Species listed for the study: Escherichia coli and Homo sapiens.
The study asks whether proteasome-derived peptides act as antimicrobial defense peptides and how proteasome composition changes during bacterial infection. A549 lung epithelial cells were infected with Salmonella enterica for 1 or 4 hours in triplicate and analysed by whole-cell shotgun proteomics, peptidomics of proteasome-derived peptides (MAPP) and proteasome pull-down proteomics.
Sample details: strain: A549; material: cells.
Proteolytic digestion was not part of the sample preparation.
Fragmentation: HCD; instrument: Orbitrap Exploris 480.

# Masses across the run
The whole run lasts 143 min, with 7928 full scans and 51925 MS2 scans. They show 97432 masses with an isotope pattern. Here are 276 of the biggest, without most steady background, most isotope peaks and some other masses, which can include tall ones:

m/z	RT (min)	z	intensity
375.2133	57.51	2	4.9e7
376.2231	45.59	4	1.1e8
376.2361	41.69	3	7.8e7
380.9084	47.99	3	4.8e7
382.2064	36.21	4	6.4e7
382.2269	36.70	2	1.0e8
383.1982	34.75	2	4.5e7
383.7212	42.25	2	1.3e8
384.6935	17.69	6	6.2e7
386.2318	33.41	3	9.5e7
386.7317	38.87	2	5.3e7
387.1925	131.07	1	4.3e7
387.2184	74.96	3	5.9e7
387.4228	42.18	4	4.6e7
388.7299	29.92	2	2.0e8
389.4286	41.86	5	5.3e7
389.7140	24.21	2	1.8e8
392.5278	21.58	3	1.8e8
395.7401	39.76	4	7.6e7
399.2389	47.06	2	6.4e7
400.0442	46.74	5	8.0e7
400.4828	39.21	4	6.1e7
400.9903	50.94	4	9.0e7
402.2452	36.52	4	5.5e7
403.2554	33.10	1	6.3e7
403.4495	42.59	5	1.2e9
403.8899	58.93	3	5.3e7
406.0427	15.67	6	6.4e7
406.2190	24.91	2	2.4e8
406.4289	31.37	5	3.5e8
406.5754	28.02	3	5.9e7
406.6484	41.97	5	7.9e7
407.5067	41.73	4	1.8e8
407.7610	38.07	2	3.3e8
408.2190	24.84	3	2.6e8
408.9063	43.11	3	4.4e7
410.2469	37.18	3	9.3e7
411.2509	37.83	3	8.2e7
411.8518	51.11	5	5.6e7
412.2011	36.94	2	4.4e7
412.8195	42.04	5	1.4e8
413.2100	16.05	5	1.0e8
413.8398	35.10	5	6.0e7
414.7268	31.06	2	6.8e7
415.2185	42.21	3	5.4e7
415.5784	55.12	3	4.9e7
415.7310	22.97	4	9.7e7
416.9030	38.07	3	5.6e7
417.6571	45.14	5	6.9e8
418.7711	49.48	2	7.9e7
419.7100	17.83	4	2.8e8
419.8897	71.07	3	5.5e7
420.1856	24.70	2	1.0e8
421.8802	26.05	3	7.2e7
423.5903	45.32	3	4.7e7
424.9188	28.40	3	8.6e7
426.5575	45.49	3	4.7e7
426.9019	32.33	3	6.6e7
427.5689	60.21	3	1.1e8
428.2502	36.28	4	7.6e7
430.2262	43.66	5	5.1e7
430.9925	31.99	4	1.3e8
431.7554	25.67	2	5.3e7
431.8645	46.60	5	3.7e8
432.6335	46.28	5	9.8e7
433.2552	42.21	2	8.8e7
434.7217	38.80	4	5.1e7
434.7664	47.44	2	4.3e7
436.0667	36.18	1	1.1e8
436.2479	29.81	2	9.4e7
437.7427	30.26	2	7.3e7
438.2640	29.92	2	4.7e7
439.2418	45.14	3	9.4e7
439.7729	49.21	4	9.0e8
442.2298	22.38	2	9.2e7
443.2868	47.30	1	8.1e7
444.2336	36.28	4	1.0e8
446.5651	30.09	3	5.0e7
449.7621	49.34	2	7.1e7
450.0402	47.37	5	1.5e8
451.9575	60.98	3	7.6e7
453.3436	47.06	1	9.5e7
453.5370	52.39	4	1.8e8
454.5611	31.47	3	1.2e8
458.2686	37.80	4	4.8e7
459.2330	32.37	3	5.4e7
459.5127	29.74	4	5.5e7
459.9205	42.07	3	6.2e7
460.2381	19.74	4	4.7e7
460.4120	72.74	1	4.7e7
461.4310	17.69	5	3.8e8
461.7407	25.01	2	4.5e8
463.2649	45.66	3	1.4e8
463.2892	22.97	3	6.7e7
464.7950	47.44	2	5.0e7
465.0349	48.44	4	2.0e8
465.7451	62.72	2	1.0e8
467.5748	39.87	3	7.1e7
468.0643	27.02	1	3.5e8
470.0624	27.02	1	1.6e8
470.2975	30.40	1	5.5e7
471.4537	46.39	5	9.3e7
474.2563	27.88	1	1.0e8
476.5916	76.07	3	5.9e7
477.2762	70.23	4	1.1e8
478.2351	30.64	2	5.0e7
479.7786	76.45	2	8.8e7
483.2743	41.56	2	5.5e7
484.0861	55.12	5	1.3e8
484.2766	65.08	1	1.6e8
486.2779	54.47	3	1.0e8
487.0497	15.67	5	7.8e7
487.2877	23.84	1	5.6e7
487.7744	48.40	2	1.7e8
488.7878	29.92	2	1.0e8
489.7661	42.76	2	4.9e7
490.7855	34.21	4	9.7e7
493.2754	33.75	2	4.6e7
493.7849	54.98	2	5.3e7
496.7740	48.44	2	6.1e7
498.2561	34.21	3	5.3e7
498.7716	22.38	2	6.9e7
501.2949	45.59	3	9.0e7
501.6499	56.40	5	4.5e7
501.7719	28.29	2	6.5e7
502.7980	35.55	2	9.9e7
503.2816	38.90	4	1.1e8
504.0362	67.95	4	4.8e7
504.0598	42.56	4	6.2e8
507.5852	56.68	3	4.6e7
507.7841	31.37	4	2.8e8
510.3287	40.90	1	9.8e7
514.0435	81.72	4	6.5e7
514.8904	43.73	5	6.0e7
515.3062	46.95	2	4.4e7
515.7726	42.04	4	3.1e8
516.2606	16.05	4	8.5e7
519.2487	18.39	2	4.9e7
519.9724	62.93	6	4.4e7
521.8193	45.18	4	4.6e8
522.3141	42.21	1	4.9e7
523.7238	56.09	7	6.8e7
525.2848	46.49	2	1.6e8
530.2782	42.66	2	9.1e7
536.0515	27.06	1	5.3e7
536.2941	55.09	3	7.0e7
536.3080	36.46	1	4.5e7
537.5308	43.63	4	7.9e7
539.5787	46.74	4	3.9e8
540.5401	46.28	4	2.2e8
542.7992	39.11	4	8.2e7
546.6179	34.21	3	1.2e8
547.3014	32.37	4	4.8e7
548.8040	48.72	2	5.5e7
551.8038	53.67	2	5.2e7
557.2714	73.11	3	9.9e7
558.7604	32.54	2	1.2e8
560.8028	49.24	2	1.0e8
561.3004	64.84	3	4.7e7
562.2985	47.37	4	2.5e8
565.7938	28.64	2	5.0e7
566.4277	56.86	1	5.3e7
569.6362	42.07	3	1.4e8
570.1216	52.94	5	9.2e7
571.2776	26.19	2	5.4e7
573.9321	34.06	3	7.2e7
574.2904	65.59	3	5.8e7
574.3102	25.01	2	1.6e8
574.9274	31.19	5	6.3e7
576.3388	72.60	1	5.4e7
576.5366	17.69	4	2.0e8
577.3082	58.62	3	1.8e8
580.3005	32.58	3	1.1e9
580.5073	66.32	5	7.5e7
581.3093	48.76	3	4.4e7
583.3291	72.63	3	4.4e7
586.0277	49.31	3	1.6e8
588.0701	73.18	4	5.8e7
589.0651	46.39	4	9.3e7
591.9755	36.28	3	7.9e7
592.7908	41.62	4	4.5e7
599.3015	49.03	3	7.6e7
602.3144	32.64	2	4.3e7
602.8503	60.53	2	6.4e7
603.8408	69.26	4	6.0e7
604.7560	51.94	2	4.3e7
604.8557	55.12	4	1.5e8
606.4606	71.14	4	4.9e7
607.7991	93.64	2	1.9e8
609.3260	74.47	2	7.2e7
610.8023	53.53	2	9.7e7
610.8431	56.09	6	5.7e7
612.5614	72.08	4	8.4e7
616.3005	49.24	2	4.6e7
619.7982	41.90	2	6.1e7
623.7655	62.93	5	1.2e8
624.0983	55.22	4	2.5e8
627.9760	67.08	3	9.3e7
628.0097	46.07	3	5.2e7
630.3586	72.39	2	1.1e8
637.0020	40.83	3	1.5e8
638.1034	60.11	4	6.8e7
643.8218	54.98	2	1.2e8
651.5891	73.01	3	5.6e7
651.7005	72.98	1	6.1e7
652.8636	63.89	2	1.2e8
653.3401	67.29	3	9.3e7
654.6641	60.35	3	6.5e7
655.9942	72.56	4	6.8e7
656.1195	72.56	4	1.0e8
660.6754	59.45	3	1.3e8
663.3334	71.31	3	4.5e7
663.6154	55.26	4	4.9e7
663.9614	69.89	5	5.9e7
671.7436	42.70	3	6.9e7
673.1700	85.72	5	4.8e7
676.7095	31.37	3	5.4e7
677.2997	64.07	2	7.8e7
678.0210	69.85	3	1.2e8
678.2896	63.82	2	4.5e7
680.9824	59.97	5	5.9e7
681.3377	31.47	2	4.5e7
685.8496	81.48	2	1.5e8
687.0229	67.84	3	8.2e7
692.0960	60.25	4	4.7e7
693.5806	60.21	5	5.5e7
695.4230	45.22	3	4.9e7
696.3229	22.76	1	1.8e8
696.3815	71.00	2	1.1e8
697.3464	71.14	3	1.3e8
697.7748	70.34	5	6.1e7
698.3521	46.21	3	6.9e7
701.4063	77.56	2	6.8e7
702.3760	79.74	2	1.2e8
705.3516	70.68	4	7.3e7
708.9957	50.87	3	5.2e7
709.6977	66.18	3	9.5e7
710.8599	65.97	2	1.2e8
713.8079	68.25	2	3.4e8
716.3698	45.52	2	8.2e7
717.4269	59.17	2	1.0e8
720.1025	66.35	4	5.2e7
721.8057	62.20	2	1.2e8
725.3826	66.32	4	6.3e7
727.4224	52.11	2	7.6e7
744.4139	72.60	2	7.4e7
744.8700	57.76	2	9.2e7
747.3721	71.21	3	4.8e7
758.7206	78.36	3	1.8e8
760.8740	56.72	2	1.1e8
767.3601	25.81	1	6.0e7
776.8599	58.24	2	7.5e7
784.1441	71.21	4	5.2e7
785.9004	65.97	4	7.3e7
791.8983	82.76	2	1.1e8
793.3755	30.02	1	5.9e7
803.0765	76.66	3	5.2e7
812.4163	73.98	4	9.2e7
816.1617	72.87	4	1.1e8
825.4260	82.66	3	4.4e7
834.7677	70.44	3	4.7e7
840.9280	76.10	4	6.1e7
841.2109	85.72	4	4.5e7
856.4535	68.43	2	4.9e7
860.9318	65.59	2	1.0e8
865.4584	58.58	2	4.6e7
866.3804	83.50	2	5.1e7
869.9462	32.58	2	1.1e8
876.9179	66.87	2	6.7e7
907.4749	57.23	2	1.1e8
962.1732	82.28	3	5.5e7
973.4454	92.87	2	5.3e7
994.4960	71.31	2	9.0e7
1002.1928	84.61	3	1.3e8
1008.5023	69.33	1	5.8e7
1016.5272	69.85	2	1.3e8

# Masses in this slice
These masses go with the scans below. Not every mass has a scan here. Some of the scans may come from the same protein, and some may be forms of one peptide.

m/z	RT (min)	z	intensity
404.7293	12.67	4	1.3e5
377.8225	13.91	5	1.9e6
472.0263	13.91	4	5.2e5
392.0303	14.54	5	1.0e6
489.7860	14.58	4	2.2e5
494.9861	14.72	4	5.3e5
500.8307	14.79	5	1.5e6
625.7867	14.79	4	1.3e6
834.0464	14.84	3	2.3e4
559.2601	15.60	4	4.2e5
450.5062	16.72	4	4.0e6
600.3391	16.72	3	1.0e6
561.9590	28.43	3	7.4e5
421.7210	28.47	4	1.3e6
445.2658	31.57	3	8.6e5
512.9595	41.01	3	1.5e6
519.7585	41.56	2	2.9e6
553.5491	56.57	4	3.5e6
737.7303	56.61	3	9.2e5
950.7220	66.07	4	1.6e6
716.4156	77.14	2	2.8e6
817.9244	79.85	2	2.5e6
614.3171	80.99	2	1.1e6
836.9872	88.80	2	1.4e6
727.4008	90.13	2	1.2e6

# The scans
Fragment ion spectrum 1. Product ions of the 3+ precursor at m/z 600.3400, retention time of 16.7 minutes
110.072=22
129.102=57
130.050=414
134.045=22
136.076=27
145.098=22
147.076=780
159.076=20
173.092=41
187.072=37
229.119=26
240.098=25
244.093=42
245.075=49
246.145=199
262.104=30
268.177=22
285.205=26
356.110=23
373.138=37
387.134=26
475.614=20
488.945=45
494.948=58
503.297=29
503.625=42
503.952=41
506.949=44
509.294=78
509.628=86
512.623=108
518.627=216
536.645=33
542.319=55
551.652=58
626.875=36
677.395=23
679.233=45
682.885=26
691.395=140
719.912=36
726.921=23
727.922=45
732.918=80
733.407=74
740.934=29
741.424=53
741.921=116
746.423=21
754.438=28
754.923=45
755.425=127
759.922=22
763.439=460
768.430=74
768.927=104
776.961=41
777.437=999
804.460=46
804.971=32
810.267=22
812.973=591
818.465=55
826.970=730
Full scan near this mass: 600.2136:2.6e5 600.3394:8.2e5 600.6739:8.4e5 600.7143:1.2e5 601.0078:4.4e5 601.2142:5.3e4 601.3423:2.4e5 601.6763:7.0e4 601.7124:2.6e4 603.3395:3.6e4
Proposed peptide: KRHNYVRKVAETAVQ - good
Protein: Eukaryotic peptide chain release factor subunit 1 (ETF1, P62495)
Assigned peaks:
110.072  imm(H)
130.050  y1-NH3
136.076  imm(Y)
145.098  internal TA-CO
147.076  y1
173.092  internal TA
229.119  y2-NH3
246.145  y2
268.177  b2-NH3
285.205  b2
626.875  b10^2+
682.885  b11-NH3^2+
691.395  b11^2+
732.918  b12-H2O^2+
733.407  b12-NH3^2+
741.921  b12^2+
768.430  b13-H2O^2+
768.927  b13-NH3^2+
777.437  b13^2+
818.465  b14-NH3^2+
826.970  b14^2+

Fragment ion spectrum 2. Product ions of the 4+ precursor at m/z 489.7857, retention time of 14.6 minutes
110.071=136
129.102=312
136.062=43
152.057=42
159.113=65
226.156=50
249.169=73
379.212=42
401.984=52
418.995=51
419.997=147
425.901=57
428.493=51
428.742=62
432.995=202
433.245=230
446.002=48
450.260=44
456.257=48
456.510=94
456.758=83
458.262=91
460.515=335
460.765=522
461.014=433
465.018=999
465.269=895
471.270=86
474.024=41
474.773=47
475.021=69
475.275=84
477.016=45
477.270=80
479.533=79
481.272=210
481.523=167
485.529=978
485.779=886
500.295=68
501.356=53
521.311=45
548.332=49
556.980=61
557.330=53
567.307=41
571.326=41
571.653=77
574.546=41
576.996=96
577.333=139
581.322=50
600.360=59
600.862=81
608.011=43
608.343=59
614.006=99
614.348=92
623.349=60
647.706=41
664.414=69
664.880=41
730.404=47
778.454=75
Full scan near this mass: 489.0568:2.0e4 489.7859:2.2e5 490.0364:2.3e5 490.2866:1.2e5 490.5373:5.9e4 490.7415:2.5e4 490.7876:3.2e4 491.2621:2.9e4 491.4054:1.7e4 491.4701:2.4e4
Proposed peptide: ARLRMEKRHNYVRKV - firm
Protein: Eukaryotic peptide chain release factor subunit 1 (ETF1, P62495)
Assigned peaks:
110.071  imm(H)
249.169  b4^2+
379.212  b6^2+
458.262  y7^2+
485.529  prec-NH3^4+
485.779  prec-NH3^4+ iso1
501.356  y4
521.311  b8^2+
576.996  y13^3+
577.333  y13^3+ iso1
581.322  b9-NH3^2+
600.360  y9^2+
600.862  y9^2+ iso1
664.414  y5
664.880  y10^2+
730.404  y11^2+
778.454  y6

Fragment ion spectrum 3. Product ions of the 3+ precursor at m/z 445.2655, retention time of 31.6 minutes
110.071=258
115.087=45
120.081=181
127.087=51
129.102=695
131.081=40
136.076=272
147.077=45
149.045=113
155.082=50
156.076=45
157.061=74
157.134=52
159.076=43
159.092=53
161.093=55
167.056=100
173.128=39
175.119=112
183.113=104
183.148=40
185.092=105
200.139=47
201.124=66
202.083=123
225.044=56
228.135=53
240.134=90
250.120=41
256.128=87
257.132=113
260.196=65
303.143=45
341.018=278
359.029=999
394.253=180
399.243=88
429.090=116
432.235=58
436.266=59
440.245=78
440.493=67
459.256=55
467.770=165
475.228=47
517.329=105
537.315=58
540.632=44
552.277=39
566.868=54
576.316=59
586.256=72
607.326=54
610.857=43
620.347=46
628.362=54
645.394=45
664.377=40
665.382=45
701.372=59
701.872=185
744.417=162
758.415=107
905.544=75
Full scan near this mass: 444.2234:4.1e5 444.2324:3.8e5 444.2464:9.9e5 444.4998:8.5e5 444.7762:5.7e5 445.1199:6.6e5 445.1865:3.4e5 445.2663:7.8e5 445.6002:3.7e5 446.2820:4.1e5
Proposed peptide: SNVKFIQEKKL - good
Protein: Eukaryotic peptide chain release factor subunit 1 (ETF1, P62495)
Assigned peaks:
120.081  imm(F)
202.083  b2
260.196  y2
517.329  y4
566.868  y9^2+
576.316  b5
628.362  y5-NH3
645.394  y5
905.544  y7

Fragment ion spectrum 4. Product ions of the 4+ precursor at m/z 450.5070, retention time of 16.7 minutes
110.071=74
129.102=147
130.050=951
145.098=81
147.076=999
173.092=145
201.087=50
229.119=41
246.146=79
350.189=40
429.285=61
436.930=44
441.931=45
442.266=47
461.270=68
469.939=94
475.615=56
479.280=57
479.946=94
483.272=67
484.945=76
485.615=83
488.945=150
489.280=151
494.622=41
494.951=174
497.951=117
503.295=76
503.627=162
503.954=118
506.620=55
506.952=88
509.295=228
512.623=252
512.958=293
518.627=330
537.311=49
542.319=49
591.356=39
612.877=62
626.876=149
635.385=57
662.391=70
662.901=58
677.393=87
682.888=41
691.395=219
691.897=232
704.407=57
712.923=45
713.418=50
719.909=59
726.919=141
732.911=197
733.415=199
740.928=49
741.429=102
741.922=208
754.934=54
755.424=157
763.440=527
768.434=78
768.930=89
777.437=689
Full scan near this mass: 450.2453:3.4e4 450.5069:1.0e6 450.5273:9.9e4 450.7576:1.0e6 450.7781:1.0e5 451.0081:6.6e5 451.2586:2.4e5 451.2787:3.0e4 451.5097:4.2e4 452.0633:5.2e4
Same neutral mass as scan 1, at another charge and at about the same time. The peaks in common include that scan's b10^2+, b11^2+, b12^2+, b13^2+, y1 and y2.
Proposed peptide: KRHNYVRKVAETAVQ - firm
Protein: Eukaryotic peptide chain release factor subunit 1 (ETF1, P62495)
Assigned peaks:
110.071  imm(H)
130.050  y1-NH3
145.098  internal TA-CO
147.076  y1
173.092  internal TA
201.087  internal AE
229.119  y2-NH3
246.146  y2
350.189  b5^2+
461.270  b11^3+
494.951  b12^3+
518.627  b13^3+
542.319  y10-NH3^2+
591.356  b9^2+
626.876  b10^2+
682.888  b11-NH3^2+
691.395  b11^2+
691.897  b11^2+ iso1
732.911  b12-H2O^2+
733.415  b12-NH3^2+
741.922  b12^2+
768.434  b13-H2O^2+
768.930  b13-NH3^2+
777.437  b13^2+

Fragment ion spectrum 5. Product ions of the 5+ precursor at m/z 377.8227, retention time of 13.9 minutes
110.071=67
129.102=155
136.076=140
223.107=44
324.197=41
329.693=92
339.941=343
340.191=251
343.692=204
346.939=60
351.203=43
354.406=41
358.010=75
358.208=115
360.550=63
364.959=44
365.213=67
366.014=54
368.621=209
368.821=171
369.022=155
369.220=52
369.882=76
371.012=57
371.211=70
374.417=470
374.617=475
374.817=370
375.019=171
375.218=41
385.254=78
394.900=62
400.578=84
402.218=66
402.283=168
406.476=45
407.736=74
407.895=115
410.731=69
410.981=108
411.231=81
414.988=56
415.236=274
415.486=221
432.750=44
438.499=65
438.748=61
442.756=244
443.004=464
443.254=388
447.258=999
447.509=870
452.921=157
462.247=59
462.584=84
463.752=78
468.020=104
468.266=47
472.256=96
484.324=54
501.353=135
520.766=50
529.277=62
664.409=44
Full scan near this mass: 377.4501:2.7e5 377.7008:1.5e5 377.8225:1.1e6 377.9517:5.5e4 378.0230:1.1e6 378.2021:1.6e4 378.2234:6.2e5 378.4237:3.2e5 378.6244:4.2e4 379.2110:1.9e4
Against scan 2, this peptide measures about 71.04 Da lighter. The peaks in common include scan 2's y4 and y5. Moved by the same mass, divided by the ion's charge: scan 2's b6^2+ to 343.692 (b5^2+ here).
Proposed peptide: RLRMEKRHNYVRKV - firm
Protein: Eukaryotic peptide chain release factor subunit 1 (ETF1, P62495)
Assigned peaks:
110.071  imm(H)
136.076  imm(Y)
324.197  b7^3+
343.692  b5^2+
369.882  b8^3+
374.417  prec-NH3^5+
374.617  prec-NH3^5+ iso1
374.817  prec-NH3^5+ iso2
375.019  prec-NH3^5+ iso3
385.254  y3-NH3
400.578  y9^3+
402.283  y3
407.736  b6^2+
407.895  b9^3+
462.247  b10^3+
462.584  b10^3+ iso1
484.324  y4-NH3
501.353  y4
664.409  y5

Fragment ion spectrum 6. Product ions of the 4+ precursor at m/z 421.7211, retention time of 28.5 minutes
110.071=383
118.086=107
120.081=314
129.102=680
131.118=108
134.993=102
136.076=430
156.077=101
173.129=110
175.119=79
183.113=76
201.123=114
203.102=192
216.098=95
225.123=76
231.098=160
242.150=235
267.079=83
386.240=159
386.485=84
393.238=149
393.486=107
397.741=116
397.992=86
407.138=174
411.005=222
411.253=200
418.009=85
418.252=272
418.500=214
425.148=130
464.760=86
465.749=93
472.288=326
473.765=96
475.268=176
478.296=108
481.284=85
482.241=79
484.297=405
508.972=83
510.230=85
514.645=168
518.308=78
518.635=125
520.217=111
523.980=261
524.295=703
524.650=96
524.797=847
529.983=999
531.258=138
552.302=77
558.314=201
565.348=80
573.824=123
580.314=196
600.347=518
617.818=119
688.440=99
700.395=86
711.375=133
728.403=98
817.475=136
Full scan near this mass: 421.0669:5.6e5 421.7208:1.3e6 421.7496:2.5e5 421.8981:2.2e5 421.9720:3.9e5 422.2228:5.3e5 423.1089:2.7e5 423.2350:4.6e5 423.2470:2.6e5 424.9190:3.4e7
Proposed peptide: YCGTIVTEEGKEKKV - firm
Protein: Eukaryotic peptide chain release factor subunit 1 (ETF1, P62495)
Assigned peaks:
118.086  y1
136.076  imm(Y)
267.079  b2
407.138  b4-H2O
425.148  b4
464.760  y8-H2O^2+
473.765  y8^2+
520.217  b5-H2O
524.295  y9^2+
524.797  y9^2+ iso1
573.824  y10^2+
688.440  y6
700.395  y13-H2O^2+
817.475  y7

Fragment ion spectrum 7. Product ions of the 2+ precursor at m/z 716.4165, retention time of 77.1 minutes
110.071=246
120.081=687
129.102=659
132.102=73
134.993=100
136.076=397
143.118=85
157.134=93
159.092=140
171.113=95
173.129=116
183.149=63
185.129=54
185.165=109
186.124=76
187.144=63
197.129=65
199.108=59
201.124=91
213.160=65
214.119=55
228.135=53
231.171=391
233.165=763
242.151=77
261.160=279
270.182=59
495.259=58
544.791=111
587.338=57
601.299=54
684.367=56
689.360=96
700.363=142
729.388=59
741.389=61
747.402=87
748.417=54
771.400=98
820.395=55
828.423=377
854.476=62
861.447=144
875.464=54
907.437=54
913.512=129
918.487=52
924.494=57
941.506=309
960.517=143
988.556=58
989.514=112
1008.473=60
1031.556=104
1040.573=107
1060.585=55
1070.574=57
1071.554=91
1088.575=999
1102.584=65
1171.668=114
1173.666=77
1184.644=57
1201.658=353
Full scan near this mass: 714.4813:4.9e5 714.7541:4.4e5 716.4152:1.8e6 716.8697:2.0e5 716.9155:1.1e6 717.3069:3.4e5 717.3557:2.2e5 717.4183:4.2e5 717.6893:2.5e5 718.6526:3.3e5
Proposed peptide: FISGDKVNVAGLVL - firm
Protein: Eukaryotic peptide chain release factor subunit 1 (ETF1, P62495)
Assigned peaks:
120.081  imm(F)
132.102  y1
143.118  internal VA-CO
171.113  internal VA
173.129  internal IS-CO
186.124  internal VN-CO
201.124  internal IS
213.160  y2-H2O
214.119  internal VN
228.135  internal VAG
231.171  y2
233.165  a2
242.151  internal AGL
261.160  b2
270.182  internal GLV
544.791  b11^2+
729.388  b7-H2O
747.402  b7
861.447  b8
960.517  b9
1031.556  b10
1060.585  a11
1071.554  b11-NH3
1088.575  b11
1171.668  y12
1173.666  a12
1201.658  b12

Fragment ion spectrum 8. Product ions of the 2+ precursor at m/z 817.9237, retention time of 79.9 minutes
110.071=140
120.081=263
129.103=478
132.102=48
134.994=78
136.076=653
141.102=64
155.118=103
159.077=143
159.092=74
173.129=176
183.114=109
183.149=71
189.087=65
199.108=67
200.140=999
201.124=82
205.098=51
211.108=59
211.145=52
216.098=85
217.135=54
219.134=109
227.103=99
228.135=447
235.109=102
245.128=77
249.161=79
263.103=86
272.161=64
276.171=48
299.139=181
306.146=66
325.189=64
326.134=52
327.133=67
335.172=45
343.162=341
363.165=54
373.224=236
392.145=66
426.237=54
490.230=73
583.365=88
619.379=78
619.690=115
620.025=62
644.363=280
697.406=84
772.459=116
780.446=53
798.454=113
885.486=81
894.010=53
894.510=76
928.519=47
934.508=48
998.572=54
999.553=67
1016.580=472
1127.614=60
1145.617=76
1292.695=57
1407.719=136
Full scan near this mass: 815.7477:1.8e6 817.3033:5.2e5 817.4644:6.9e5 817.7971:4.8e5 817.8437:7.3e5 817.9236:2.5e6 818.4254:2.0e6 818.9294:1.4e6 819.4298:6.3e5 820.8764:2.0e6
Proposed peptide: NIDFEPFKPINTSL - firm
Protein: Eukaryotic peptide chain release factor subunit 1 (ETF1, P62495)
Assigned peaks:
120.081  imm(F)
132.102  y1
183.149  internal PI-CO
189.087  internal TS
199.108  internal EP-CO
200.140  a2
201.124  y2-H2O
211.108  b2-NH3
211.145  internal PI
216.098  internal NT
217.135  internal PF-CO
219.134  y2
227.103  internal EP
228.135  b2
235.109  internal DF-CO
245.128  internal PF
263.103  internal DF
276.171  internal FK
325.189  internal PIN
326.134  b3-NH3
343.162  b3
373.224  internal PFK
392.145  internal DFE
426.237  internal PINT
490.230  b4
583.365  internal PFKPI
644.363  y6
697.406  internal PFKPIN
772.459  y7
998.572  y9-H2O
999.553  y9-NH3
1016.580  y9
1127.614  y10-H2O
1145.617  y10
1292.695  y11
1407.719  y12

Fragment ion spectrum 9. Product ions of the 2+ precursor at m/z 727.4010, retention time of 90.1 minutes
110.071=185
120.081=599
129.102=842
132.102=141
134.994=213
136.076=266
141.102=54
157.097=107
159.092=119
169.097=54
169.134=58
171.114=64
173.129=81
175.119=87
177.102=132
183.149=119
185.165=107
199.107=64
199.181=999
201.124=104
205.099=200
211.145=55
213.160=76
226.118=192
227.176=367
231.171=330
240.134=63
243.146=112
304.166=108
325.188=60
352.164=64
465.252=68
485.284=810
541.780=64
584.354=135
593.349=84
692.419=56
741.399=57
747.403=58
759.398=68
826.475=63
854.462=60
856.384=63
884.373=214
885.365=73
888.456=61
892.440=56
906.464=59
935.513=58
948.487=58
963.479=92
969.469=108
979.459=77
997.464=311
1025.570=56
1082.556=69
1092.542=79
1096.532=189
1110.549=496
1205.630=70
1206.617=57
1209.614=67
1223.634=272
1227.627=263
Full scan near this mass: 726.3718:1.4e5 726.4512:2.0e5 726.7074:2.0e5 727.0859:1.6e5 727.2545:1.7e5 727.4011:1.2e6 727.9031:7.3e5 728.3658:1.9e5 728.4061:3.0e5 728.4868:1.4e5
Proposed peptide: LLSDDSKFGFIVI - firm
Protein: Eukaryotic peptide chain release factor subunit 1 (ETF1, P62495)
Assigned peaks:
120.081  imm(F)
132.102  y1
199.181  a2
213.160  y2-H2O
227.176  b2
231.171  y2
352.164  internal FGF
465.252  internal FGFI
888.456  b8-H2O
906.464  b8
963.479  b9
1025.570  y9
1082.556  a10
1092.542  b10-H2O
1110.549  b10
1205.630  b11-H2O
1206.617  b11-NH3
1209.614  y11-H2O
1223.634  b11
1227.627  y11

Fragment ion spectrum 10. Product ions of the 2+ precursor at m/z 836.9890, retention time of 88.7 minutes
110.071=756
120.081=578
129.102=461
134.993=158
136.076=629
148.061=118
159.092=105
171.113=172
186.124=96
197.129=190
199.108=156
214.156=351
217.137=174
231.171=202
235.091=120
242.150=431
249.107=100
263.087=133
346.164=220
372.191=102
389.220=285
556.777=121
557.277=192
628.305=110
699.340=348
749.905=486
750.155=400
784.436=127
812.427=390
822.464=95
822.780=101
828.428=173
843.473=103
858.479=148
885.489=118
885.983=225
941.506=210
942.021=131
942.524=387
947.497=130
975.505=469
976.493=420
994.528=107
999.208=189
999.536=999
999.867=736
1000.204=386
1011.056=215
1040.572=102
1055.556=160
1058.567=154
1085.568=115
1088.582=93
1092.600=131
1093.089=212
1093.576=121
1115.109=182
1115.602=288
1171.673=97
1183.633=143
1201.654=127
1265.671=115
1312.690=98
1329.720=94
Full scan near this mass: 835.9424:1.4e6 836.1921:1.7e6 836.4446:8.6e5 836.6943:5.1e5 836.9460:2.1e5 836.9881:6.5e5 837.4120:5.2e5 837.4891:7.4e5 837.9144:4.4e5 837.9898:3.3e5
Against scan 7, this peptide measures about 241.14 Da heavier. Recurring here: scan 7's y2 and y12. Shifted by that mass: scan 7's b9 to 1201.654 (b11 here), b11 to 1329.720 (b13 here).
Proposed peptide: QLFISGDKVNVAGLVL - fair
Protein: Eukaryotic peptide chain release factor subunit 1 (ETF1, P62495), if the peptide is right
Assigned peaks:
120.081  imm(F)
214.156  a2
231.171  y2
242.150  b2
372.191  b3-NH3
389.220  b3
1085.568  b10-NH3
1171.673  y12
1201.654  b11
1312.690  b13-NH3
1329.720  b13

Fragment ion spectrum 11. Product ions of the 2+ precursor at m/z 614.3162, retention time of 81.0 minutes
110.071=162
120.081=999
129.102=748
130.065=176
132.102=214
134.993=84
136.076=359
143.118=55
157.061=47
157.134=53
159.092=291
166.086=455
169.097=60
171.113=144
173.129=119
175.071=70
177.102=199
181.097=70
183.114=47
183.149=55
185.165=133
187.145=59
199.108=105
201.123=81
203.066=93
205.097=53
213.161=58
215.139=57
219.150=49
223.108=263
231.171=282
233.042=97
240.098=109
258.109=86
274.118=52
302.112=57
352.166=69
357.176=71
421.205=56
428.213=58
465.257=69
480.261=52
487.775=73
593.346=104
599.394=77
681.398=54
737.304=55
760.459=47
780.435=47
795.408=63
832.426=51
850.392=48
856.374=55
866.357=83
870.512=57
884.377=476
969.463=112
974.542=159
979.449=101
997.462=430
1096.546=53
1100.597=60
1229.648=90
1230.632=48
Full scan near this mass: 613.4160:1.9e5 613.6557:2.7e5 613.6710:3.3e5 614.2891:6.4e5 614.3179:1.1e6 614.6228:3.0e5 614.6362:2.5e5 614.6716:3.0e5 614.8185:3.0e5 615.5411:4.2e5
Compared with scan 9, the neutral mass is about 226.17 Da lighter. The peaks in common include scan 9's y1 and y2. Shifted by that mass: scan 9's b9 to 737.304 (b7 here), b10 to 884.377 (b8 here), b11 to 997.462 (b9 here).
Proposed peptide: SDDSKFGFIVI - firm
Protein: Eukaryotic peptide chain release factor subunit 1 (ETF1, P62495)
Assigned peaks:
120.081  imm(F)
132.102  y1
175.071  a2
203.066  b2
213.161  y2-H2O
231.171  y2
258.109  b5-H2O^2+
352.166  internal FGF
480.261  internal KFGF
737.304  b7
884.377  b8
969.463  a9
979.449  b9-H2O
997.462  b9

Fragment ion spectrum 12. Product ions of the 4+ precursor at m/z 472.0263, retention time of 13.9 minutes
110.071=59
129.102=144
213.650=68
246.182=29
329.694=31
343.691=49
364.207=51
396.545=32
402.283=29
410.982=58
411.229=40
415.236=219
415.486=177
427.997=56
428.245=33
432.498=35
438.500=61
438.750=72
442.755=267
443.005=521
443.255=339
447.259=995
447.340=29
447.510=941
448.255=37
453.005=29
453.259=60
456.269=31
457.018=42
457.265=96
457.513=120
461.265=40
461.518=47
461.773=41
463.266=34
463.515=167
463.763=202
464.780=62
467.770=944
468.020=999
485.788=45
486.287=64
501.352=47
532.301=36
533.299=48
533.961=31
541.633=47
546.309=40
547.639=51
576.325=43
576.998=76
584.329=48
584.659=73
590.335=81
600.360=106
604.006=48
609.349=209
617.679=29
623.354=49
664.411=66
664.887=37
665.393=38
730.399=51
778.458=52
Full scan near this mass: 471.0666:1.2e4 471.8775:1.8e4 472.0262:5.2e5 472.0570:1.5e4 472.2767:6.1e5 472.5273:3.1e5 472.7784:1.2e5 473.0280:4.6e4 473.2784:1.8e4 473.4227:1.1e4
The same neutral mass as scan 5, at another charge and at about the same time. Shared peaks include scan 5's b5^2+, y3, y4 and y5.
Proposed peptide: RLRMEKRHNYVRKV - firm
Protein: Eukaryotic peptide chain release factor subunit 1 (ETF1, P62495)
Assigned peaks:
110.071  imm(H)
213.650  b3^2+
246.182  y2
343.691  b5^2+
402.283  y3
467.770  prec-NH3^4+
468.020  prec-NH3^4+ iso1
485.788  b7^2+
501.352  y4
576.998  y13^3+
600.360  y9^2+
664.411  y5
664.887  y10^2+
665.393  y10^2+ iso1
730.399  y11^2+
778.458  y6

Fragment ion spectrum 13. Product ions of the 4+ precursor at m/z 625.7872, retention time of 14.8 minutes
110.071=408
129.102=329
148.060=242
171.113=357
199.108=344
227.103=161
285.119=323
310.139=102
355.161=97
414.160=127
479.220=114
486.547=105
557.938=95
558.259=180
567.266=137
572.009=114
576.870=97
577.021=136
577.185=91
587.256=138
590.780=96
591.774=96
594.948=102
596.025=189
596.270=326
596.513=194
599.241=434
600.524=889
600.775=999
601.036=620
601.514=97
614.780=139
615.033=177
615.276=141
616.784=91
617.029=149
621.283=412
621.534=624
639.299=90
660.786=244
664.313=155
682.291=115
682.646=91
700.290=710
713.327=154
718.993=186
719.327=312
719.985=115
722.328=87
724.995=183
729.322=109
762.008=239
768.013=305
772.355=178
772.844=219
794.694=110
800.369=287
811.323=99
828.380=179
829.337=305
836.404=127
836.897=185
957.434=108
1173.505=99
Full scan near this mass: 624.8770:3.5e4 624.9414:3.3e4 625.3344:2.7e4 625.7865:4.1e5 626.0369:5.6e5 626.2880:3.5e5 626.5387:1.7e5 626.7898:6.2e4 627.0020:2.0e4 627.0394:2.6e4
Proposed peptide: TPEQEKDKSHFTDKETGQEHE - firm
Protein: Eukaryotic peptide chain release factor subunit 1 (ETF1, P62495)
Assigned peaks:
110.071  imm(H)
148.060  y1
171.113  a2
199.108  b2
227.103  internal PE
285.119  y2
310.139  b3-H2O
355.161  internal PEQ
414.160  y3
479.220  y8^2+
486.547  y12^3+
557.938  b14^3+
558.259  y14^3+
587.256  y10^2+
590.780  b10^2+
599.241  y5
600.524  y20^4+
600.775  y20^4+ iso1
621.283  prec-H2O^4+
621.534  prec-NH3^4+
639.299  y16^3+
660.786  y11^2+
664.313  b11^2+
682.291  y6-H2O
700.290  y6
724.995  y18^3+
729.322  y12^2+
768.013  y19^3+
772.355  b13^2+
772.844  y13^2+
800.369  y20^3+
811.323  y7-H2O
828.380  b7
829.337  y7
836.404  b14^2+
836.897  y14^2+
957.434  y8
1173.505  y10

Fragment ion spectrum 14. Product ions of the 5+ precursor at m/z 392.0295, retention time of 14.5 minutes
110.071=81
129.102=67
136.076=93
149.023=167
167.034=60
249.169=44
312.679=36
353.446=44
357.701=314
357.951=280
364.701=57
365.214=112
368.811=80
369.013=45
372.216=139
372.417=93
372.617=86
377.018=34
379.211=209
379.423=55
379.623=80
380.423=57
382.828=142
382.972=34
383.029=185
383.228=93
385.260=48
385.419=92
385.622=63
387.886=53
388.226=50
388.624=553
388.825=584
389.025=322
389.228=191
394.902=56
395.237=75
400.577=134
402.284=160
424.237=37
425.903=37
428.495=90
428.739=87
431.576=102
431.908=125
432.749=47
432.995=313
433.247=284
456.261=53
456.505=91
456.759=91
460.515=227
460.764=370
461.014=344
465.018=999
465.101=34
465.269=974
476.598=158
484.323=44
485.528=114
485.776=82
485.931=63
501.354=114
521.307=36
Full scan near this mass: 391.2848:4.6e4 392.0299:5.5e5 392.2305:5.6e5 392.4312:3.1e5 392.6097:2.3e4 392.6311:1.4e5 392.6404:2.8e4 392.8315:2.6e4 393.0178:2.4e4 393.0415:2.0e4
Same neutral mass as scan 2, at another charge and at about the same time. Shared peaks include that scan's b4^2+, b6^2+, b8^2+ and y4.
Proposed peptide: ARLRMEKRHNYVRKV - good
Protein: Eukaryotic peptide chain release factor subunit 1 (ETF1, P62495)
Assigned peaks:
110.071  imm(H)
136.076  imm(Y)
249.169  b4^2+
379.211  b6^2+
385.260  y3-NH3
388.624  prec-NH3^5+
388.825  prec-NH3^5+ iso1
389.025  prec-NH3^5+ iso2
389.228  prec-NH3^5+ iso3
400.577  y9^3+
402.284  y3
431.576  b10^3+
431.908  b10^3+ iso1
484.323  y4-NH3
485.931  b11^3+
501.354  y4
521.307  b8^2+

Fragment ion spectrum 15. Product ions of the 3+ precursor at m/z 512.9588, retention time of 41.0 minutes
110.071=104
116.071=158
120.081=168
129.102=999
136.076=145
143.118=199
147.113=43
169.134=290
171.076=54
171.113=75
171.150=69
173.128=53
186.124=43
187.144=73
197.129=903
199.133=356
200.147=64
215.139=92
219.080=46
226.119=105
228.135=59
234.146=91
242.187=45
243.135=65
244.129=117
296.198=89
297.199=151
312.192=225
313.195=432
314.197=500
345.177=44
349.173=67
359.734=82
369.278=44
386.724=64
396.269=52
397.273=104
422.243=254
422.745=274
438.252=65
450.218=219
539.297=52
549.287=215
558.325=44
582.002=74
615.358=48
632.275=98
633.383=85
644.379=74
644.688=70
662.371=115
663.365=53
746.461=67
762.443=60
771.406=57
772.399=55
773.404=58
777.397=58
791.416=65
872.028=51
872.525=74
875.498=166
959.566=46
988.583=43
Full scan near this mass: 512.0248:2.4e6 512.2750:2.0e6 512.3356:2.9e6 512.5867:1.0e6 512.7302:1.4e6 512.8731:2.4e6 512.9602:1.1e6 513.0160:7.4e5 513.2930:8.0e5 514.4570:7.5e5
Proposed peptide: KKFGATLEIVTDKS - firm
Protein: Eukaryotic peptide chain release factor subunit 1 (ETF1, P62495)
Assigned peaks:
120.081  imm(F)
129.102  b2^2+
234.146  y2
345.177  internal TDK
349.173  y3
438.252  b8^2+
450.218  y4
549.287  y5
615.358  b6-H2O
633.383  b6
662.371  y6
746.461  b7
773.404  y7-H2O
791.416  y7
875.498  b8
988.583  b9

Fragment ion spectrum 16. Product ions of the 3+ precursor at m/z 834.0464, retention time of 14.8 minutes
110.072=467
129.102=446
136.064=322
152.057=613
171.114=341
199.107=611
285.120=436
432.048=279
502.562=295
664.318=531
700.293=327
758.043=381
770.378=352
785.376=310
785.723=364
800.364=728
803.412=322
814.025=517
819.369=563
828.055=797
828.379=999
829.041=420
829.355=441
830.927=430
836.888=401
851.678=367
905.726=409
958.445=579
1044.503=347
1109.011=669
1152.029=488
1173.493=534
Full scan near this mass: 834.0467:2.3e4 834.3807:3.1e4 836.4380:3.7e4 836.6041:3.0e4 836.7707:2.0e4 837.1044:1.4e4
Same neutral mass as scan 13, at another charge and at about the same time. Recurring here: that scan's b2, b7, b11^2+, y2, y6, y10, y14^2+ and y20^3+.
Proposed peptide: TPEQEKDKSHFTDKETGQEHE - good
Protein: Eukaryotic peptide chain release factor subunit 1 (ETF1, P62495)
Assigned peaks:
110.072  imm(H)
171.114  a2
199.107  b2
285.120  y2
664.318  b11^2+
700.293  y6
800.364  y20^3+
828.055  prec-H2O^3+
828.379  b7
836.888  y14^2+
958.445  y16^2+
1173.493  y10

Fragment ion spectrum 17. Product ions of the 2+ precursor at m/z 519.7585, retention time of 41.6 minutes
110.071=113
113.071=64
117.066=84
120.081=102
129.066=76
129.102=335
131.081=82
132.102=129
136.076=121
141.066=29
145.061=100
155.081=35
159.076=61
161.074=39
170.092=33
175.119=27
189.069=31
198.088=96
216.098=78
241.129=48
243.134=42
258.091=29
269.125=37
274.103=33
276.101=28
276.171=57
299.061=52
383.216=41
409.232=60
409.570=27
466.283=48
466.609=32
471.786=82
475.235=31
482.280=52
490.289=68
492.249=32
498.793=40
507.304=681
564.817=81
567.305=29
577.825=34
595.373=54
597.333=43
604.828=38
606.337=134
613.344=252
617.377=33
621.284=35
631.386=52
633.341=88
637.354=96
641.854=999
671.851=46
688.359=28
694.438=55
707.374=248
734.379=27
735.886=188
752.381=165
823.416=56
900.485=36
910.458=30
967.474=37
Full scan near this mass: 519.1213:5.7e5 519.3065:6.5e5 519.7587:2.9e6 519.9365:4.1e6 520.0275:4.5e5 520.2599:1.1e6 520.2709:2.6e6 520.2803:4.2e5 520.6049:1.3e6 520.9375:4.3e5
Proposed peptide: AGSADFKTEL - firm
Protein: Eukaryotic peptide chain release factor subunit 1 (ETF1, P62495)
Assigned peaks:
120.081  imm(F)
129.066  b2
132.102  y1
198.088  b3-H2O
216.098  b3
243.134  y2-H2O
269.125  b4-H2O
475.235  y9-H2O^2+
490.289  y4
637.354  y5
734.379  y6-H2O
752.381  y6
823.416  y7
910.458  y8
967.474  y9

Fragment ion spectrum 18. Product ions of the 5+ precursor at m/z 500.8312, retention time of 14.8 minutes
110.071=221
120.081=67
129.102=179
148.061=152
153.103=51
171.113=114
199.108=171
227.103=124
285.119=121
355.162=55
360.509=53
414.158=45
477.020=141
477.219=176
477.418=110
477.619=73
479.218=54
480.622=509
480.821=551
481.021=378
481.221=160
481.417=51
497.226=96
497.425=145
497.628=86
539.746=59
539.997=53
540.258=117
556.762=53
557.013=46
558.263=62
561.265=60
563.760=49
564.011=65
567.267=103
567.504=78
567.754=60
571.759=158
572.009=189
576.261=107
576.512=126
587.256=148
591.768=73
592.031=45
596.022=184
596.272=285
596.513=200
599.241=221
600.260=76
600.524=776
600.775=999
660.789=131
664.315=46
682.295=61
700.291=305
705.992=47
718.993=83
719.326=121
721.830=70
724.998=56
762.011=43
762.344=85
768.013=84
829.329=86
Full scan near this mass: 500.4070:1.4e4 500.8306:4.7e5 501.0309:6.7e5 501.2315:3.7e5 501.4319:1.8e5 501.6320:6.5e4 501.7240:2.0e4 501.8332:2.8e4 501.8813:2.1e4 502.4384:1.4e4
The same neutral mass as scan 13, in a different charge state and at about the same time. Recurring here: scan 13's y6, y7, y8^2+, y10^2+, y11^2+, y14^3+, y18^3+ and y19^3+.
Proposed peptide: TPEQEKDKSHFTDKETGQEHE - firm
Protein: Eukaryotic peptide chain release factor subunit 1 (ETF1, P62495)
Assigned peaks:
110.071  imm(H)
120.081  imm(F)
148.061  y1
171.113  a2
199.108  b2
285.119  y2
355.162  internal PEQ
414.158  y3
479.218  y8^2+
480.622  y20^5+
480.821  y20^5+ iso1
481.021  y20^5+ iso2
481.221  y20^5+ iso3
497.226  prec-H2O^5+
497.425  prec-NH3^5+
497.628  prec-NH3^5+ iso1
558.263  y14^3+
587.256  y10^2+
599.241  y5
660.789  y11^2+
664.315  b11^2+
700.291  y6
724.998  y18^3+
768.013  y19^3+
829.329  y7

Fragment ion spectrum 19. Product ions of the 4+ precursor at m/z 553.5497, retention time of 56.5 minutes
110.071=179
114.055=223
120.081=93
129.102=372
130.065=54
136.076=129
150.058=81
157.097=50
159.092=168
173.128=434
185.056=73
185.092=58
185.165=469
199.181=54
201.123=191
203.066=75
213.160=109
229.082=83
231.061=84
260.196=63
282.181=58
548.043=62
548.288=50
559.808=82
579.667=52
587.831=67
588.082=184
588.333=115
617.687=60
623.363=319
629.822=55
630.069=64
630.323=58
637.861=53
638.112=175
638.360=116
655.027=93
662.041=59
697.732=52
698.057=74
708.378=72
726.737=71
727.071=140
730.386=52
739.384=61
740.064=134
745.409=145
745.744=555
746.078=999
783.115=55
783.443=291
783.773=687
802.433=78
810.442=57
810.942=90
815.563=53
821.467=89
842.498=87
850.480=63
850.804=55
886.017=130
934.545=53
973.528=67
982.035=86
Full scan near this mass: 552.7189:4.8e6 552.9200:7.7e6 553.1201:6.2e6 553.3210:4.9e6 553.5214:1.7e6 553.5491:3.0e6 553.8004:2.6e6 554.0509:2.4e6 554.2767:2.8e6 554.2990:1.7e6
Proposed peptide: (ac)-ADDPSAADRNVEIWKIKKL - good
Protein: Eukaryotic peptide chain release factor subunit 1 (ETF1, P62495)
Assigned peaks:
114.055  b1
159.092  imm(W)
229.082  b2
260.196  y2
623.363  y16^3+
842.498  y14^2+
886.017  y15^2+
934.545  y16^2+

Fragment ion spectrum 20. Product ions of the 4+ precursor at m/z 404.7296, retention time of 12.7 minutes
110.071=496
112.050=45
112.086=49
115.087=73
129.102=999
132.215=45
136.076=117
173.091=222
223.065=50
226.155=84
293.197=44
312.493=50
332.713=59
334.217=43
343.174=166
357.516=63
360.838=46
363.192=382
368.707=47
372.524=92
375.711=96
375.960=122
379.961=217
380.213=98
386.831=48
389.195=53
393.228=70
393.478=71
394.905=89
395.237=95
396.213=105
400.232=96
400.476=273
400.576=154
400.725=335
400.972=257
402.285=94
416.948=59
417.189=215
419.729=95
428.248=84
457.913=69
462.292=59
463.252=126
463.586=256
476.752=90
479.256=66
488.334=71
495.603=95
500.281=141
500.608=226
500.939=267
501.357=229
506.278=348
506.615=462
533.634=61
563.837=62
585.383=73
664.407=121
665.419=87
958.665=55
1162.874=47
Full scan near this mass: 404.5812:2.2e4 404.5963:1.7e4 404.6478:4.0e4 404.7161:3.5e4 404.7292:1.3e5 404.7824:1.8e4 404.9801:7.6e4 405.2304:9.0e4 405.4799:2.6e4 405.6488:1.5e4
Against scan 12, the neutral mass is about 269.19 Da lighter. Shared peaks include scan 12's y3, y4 and y5.
Proposed peptide: RMEKRHNYVRKV - firm
Protein: Eukaryotic peptide chain release factor subunit 1 (ETF1, P62495)
Assigned peaks:
110.071  imm(H)
112.086  imm(R-NH3)
136.076  imm(Y)
332.713  y5^2+
372.524  b8^3+
389.195  a3
400.232  prec-H2O^4+
400.476  prec-NH3^4+
400.576  y9^3+
400.725  prec-NH3^4+ iso1
400.972  prec-NH3^4+ iso2
402.285  y3
417.189  b3
419.729  b6^2+
476.752  b7^2+
500.281  b11^3+
501.357  y4
664.407  y5

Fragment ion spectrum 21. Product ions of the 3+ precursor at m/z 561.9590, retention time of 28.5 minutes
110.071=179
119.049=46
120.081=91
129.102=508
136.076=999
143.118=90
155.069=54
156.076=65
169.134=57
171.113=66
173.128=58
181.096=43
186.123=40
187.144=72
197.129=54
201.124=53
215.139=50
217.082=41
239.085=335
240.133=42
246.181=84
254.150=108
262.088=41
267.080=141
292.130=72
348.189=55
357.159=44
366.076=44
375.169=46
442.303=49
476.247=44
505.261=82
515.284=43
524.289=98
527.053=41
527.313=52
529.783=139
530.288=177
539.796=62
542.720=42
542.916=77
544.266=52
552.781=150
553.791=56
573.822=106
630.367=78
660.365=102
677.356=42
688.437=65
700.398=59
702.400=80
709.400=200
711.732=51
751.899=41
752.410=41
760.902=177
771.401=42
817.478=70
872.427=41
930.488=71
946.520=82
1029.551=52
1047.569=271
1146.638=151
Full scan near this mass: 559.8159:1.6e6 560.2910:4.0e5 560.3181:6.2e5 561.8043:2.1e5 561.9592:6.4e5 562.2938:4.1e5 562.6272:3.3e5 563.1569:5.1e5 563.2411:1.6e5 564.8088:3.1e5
Same neutral mass as scan 6, in a different charge state and at about the same time. Recurring here: that scan's b2, y6, y7, y9^2+ and y10^2+.
Proposed peptide: YCGTIVTEEGKEKKV - firm
Protein: Eukaryotic peptide chain release factor subunit 1 (ETF1, P62495)
Assigned peaks:
136.076  imm(Y)
173.128  internal VT-CO
186.123  internal GK
187.144  internal TI-CO
197.129  internal TI-H2O
201.124  internal VT
215.139  internal TI
239.085  a2
246.181  y2
262.088  internal CGT
267.080  b2
375.169  internal CGTI
515.284  y9-H2O^2+
524.289  y9^2+
573.822  y10^2+
630.367  y11^2+
688.437  y6
700.398  y13-H2O^2+
709.400  y13^2+
751.899  y14-H2O^2+
760.902  y14^2+
817.478  y7
946.520  y8
1029.551  y9-H2O
1047.569  y9
1146.638  y10

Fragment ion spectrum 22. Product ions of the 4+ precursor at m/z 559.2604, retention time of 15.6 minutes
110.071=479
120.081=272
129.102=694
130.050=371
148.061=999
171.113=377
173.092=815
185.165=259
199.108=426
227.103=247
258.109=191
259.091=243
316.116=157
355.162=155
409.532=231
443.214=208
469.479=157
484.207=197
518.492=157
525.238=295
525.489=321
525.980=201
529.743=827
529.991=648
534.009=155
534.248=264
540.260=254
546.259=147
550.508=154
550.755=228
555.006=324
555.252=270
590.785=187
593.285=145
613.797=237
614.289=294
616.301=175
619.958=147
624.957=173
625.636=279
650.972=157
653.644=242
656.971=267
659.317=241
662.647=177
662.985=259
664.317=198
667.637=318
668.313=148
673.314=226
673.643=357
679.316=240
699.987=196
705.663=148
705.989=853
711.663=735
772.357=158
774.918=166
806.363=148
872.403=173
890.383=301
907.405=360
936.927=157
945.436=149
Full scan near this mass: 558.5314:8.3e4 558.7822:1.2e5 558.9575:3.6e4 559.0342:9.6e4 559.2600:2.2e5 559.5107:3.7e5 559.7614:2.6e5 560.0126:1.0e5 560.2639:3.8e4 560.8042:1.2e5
Relative to scan 16, the neutral mass is about 266.10 Da lighter. Recurring here: that scan's b2 and b11^2+. Moved by the same mass, divided by the ion's charge: that scan's y10 to 907.405 (y8 here), y20^3+ to 711.663 (y18^3+ here).
Proposed peptide: TPEQEKDKSHFTDKETGQE - good
Protein: Eukaryotic peptide chain release factor subunit 1 (ETF1, P62495)
Assigned peaks:
110.071  imm(H)
120.081  imm(F)
130.050  y1-H2O
148.061  y1
171.113  a2
199.108  b2
258.109  y2-H2O
259.091  y2-NH3
316.116  y3-NH3
355.162  internal PEQ
443.214  b11^3+
484.207  internal PEQE
555.006  prec-NH3^4+
555.252  prec-NH3^4+ iso1
590.785  b10^2+
653.644  b17^3+
664.317  b11^2+
673.314  y6-H2O
679.316  y17^3+
711.663  y18^3+
772.357  b13^2+
806.363  y7
890.383  y8-NH3
907.405  y8
945.436  y16-NH3^2+

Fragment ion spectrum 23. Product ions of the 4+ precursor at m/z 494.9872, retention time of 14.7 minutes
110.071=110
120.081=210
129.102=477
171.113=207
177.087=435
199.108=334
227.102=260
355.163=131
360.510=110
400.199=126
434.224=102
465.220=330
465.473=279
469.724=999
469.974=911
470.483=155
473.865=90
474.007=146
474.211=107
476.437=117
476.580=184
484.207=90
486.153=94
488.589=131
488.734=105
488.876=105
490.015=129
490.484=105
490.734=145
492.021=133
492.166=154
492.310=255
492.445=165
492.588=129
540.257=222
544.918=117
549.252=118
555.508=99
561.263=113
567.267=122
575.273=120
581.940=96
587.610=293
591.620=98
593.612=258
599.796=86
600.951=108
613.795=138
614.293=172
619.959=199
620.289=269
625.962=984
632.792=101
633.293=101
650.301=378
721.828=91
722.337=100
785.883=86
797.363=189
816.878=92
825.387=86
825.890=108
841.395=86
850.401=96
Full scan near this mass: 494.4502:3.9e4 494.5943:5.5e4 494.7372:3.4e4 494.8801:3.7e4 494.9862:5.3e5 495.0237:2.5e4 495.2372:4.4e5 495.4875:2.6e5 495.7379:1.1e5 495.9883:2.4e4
Against scan 22, the neutral mass is about 257.09 Da lighter. Shared peaks include that scan's b2. Moved by the same mass, divided by the ion's charge: scan 22's y8 to 650.301 (y6 here), y17^3+ to 593.612 (y15^3+ here), y18^3+ to 625.962 (y16^3+ here).
Proposed peptide: TPEQEKDKSHFTDKETG - firm
Protein: Eukaryotic peptide chain release factor subunit 1 (ETF1, P62495)
Assigned peaks:
110.071  imm(H)
120.081  imm(F)
171.113  a2
177.087  y2
199.108  b2
227.102  internal PE
355.163  internal PEQ
434.224  y4
469.724  y16^4+
469.974  y16^4+ iso1
484.207  internal PEQE
490.484  prec-H2O^4+
490.734  prec-H2O^4+ iso1
549.252  y5
593.612  y15^3+
600.951  b15^3+
625.962  y16^3+
632.792  y11^2+
633.293  y11^2+ iso1
650.301  y6
797.363  y7
816.878  y14-NH3^2+
825.387  y14^2+
825.890  y14^2+ iso1

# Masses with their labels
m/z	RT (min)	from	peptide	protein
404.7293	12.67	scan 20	RMEKRHNYVRKV	ETF1
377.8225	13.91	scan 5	RLRMEKRHNYVRKV	ETF1
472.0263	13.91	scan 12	RLRMEKRHNYVRKV	ETF1
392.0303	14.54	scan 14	ARLRMEKRHNYVRKV	ETF1
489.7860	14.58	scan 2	ARLRMEKRHNYVRKV	ETF1
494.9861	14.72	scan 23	TPEQEKDKSHFTDKETG	ETF1
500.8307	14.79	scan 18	TPEQEKDKSHFTDKETGQEHE	ETF1
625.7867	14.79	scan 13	TPEQEKDKSHFTDKETGQEHE	ETF1
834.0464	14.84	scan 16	TPEQEKDKSHFTDKETGQEHE	ETF1
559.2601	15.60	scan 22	TPEQEKDKSHFTDKETGQE	ETF1
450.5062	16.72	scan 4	KRHNYVRKVAETAVQ	ETF1
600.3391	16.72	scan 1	KRHNYVRKVAETAVQ	ETF1
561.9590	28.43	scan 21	YCGTIVTEEGKEKKV	ETF1
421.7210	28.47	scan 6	YCGTIVTEEGKEKKV	ETF1
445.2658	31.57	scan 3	SNVKFIQEKKL	ETF1
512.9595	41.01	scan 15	KKFGATLEIVTDKS	ETF1
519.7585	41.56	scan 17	AGSADFKTEL	ETF1
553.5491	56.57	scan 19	(ac)-ADDPSAADRNVEIWKIKKL	ETF1
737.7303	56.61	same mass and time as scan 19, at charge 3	(ac)-ADDPSAADRNVEIWKIKKL	ETF1
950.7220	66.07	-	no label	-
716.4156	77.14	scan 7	FISGDKVNVAGLVL	ETF1
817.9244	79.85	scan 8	NIDFEPFKPINTSL	ETF1
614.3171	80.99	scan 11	SDDSKFGFIVI	ETF1
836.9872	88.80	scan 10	QLFISGDKVNVAGLVL (uncertain)	ETF1, if the peptide is right
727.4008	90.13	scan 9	LLSDDSKFGFIVI	ETF1

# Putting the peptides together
- Scans 1, 2, 3, 4, 5, 6, 7, 8, 9, 11, 12, 13, 14, 15, 16, 17, 18, 19, 20, 21, 22 and 23: 16 peptides of Eukaryotic peptide chain release factor subunit 1 (ETF1, P62495). These scans cover residues 2-20, 96-124, 139-151, 191-211, 213-236, 276-286, 347-367 and 383-396 of its 437 residues. Scan 10 may belong here too.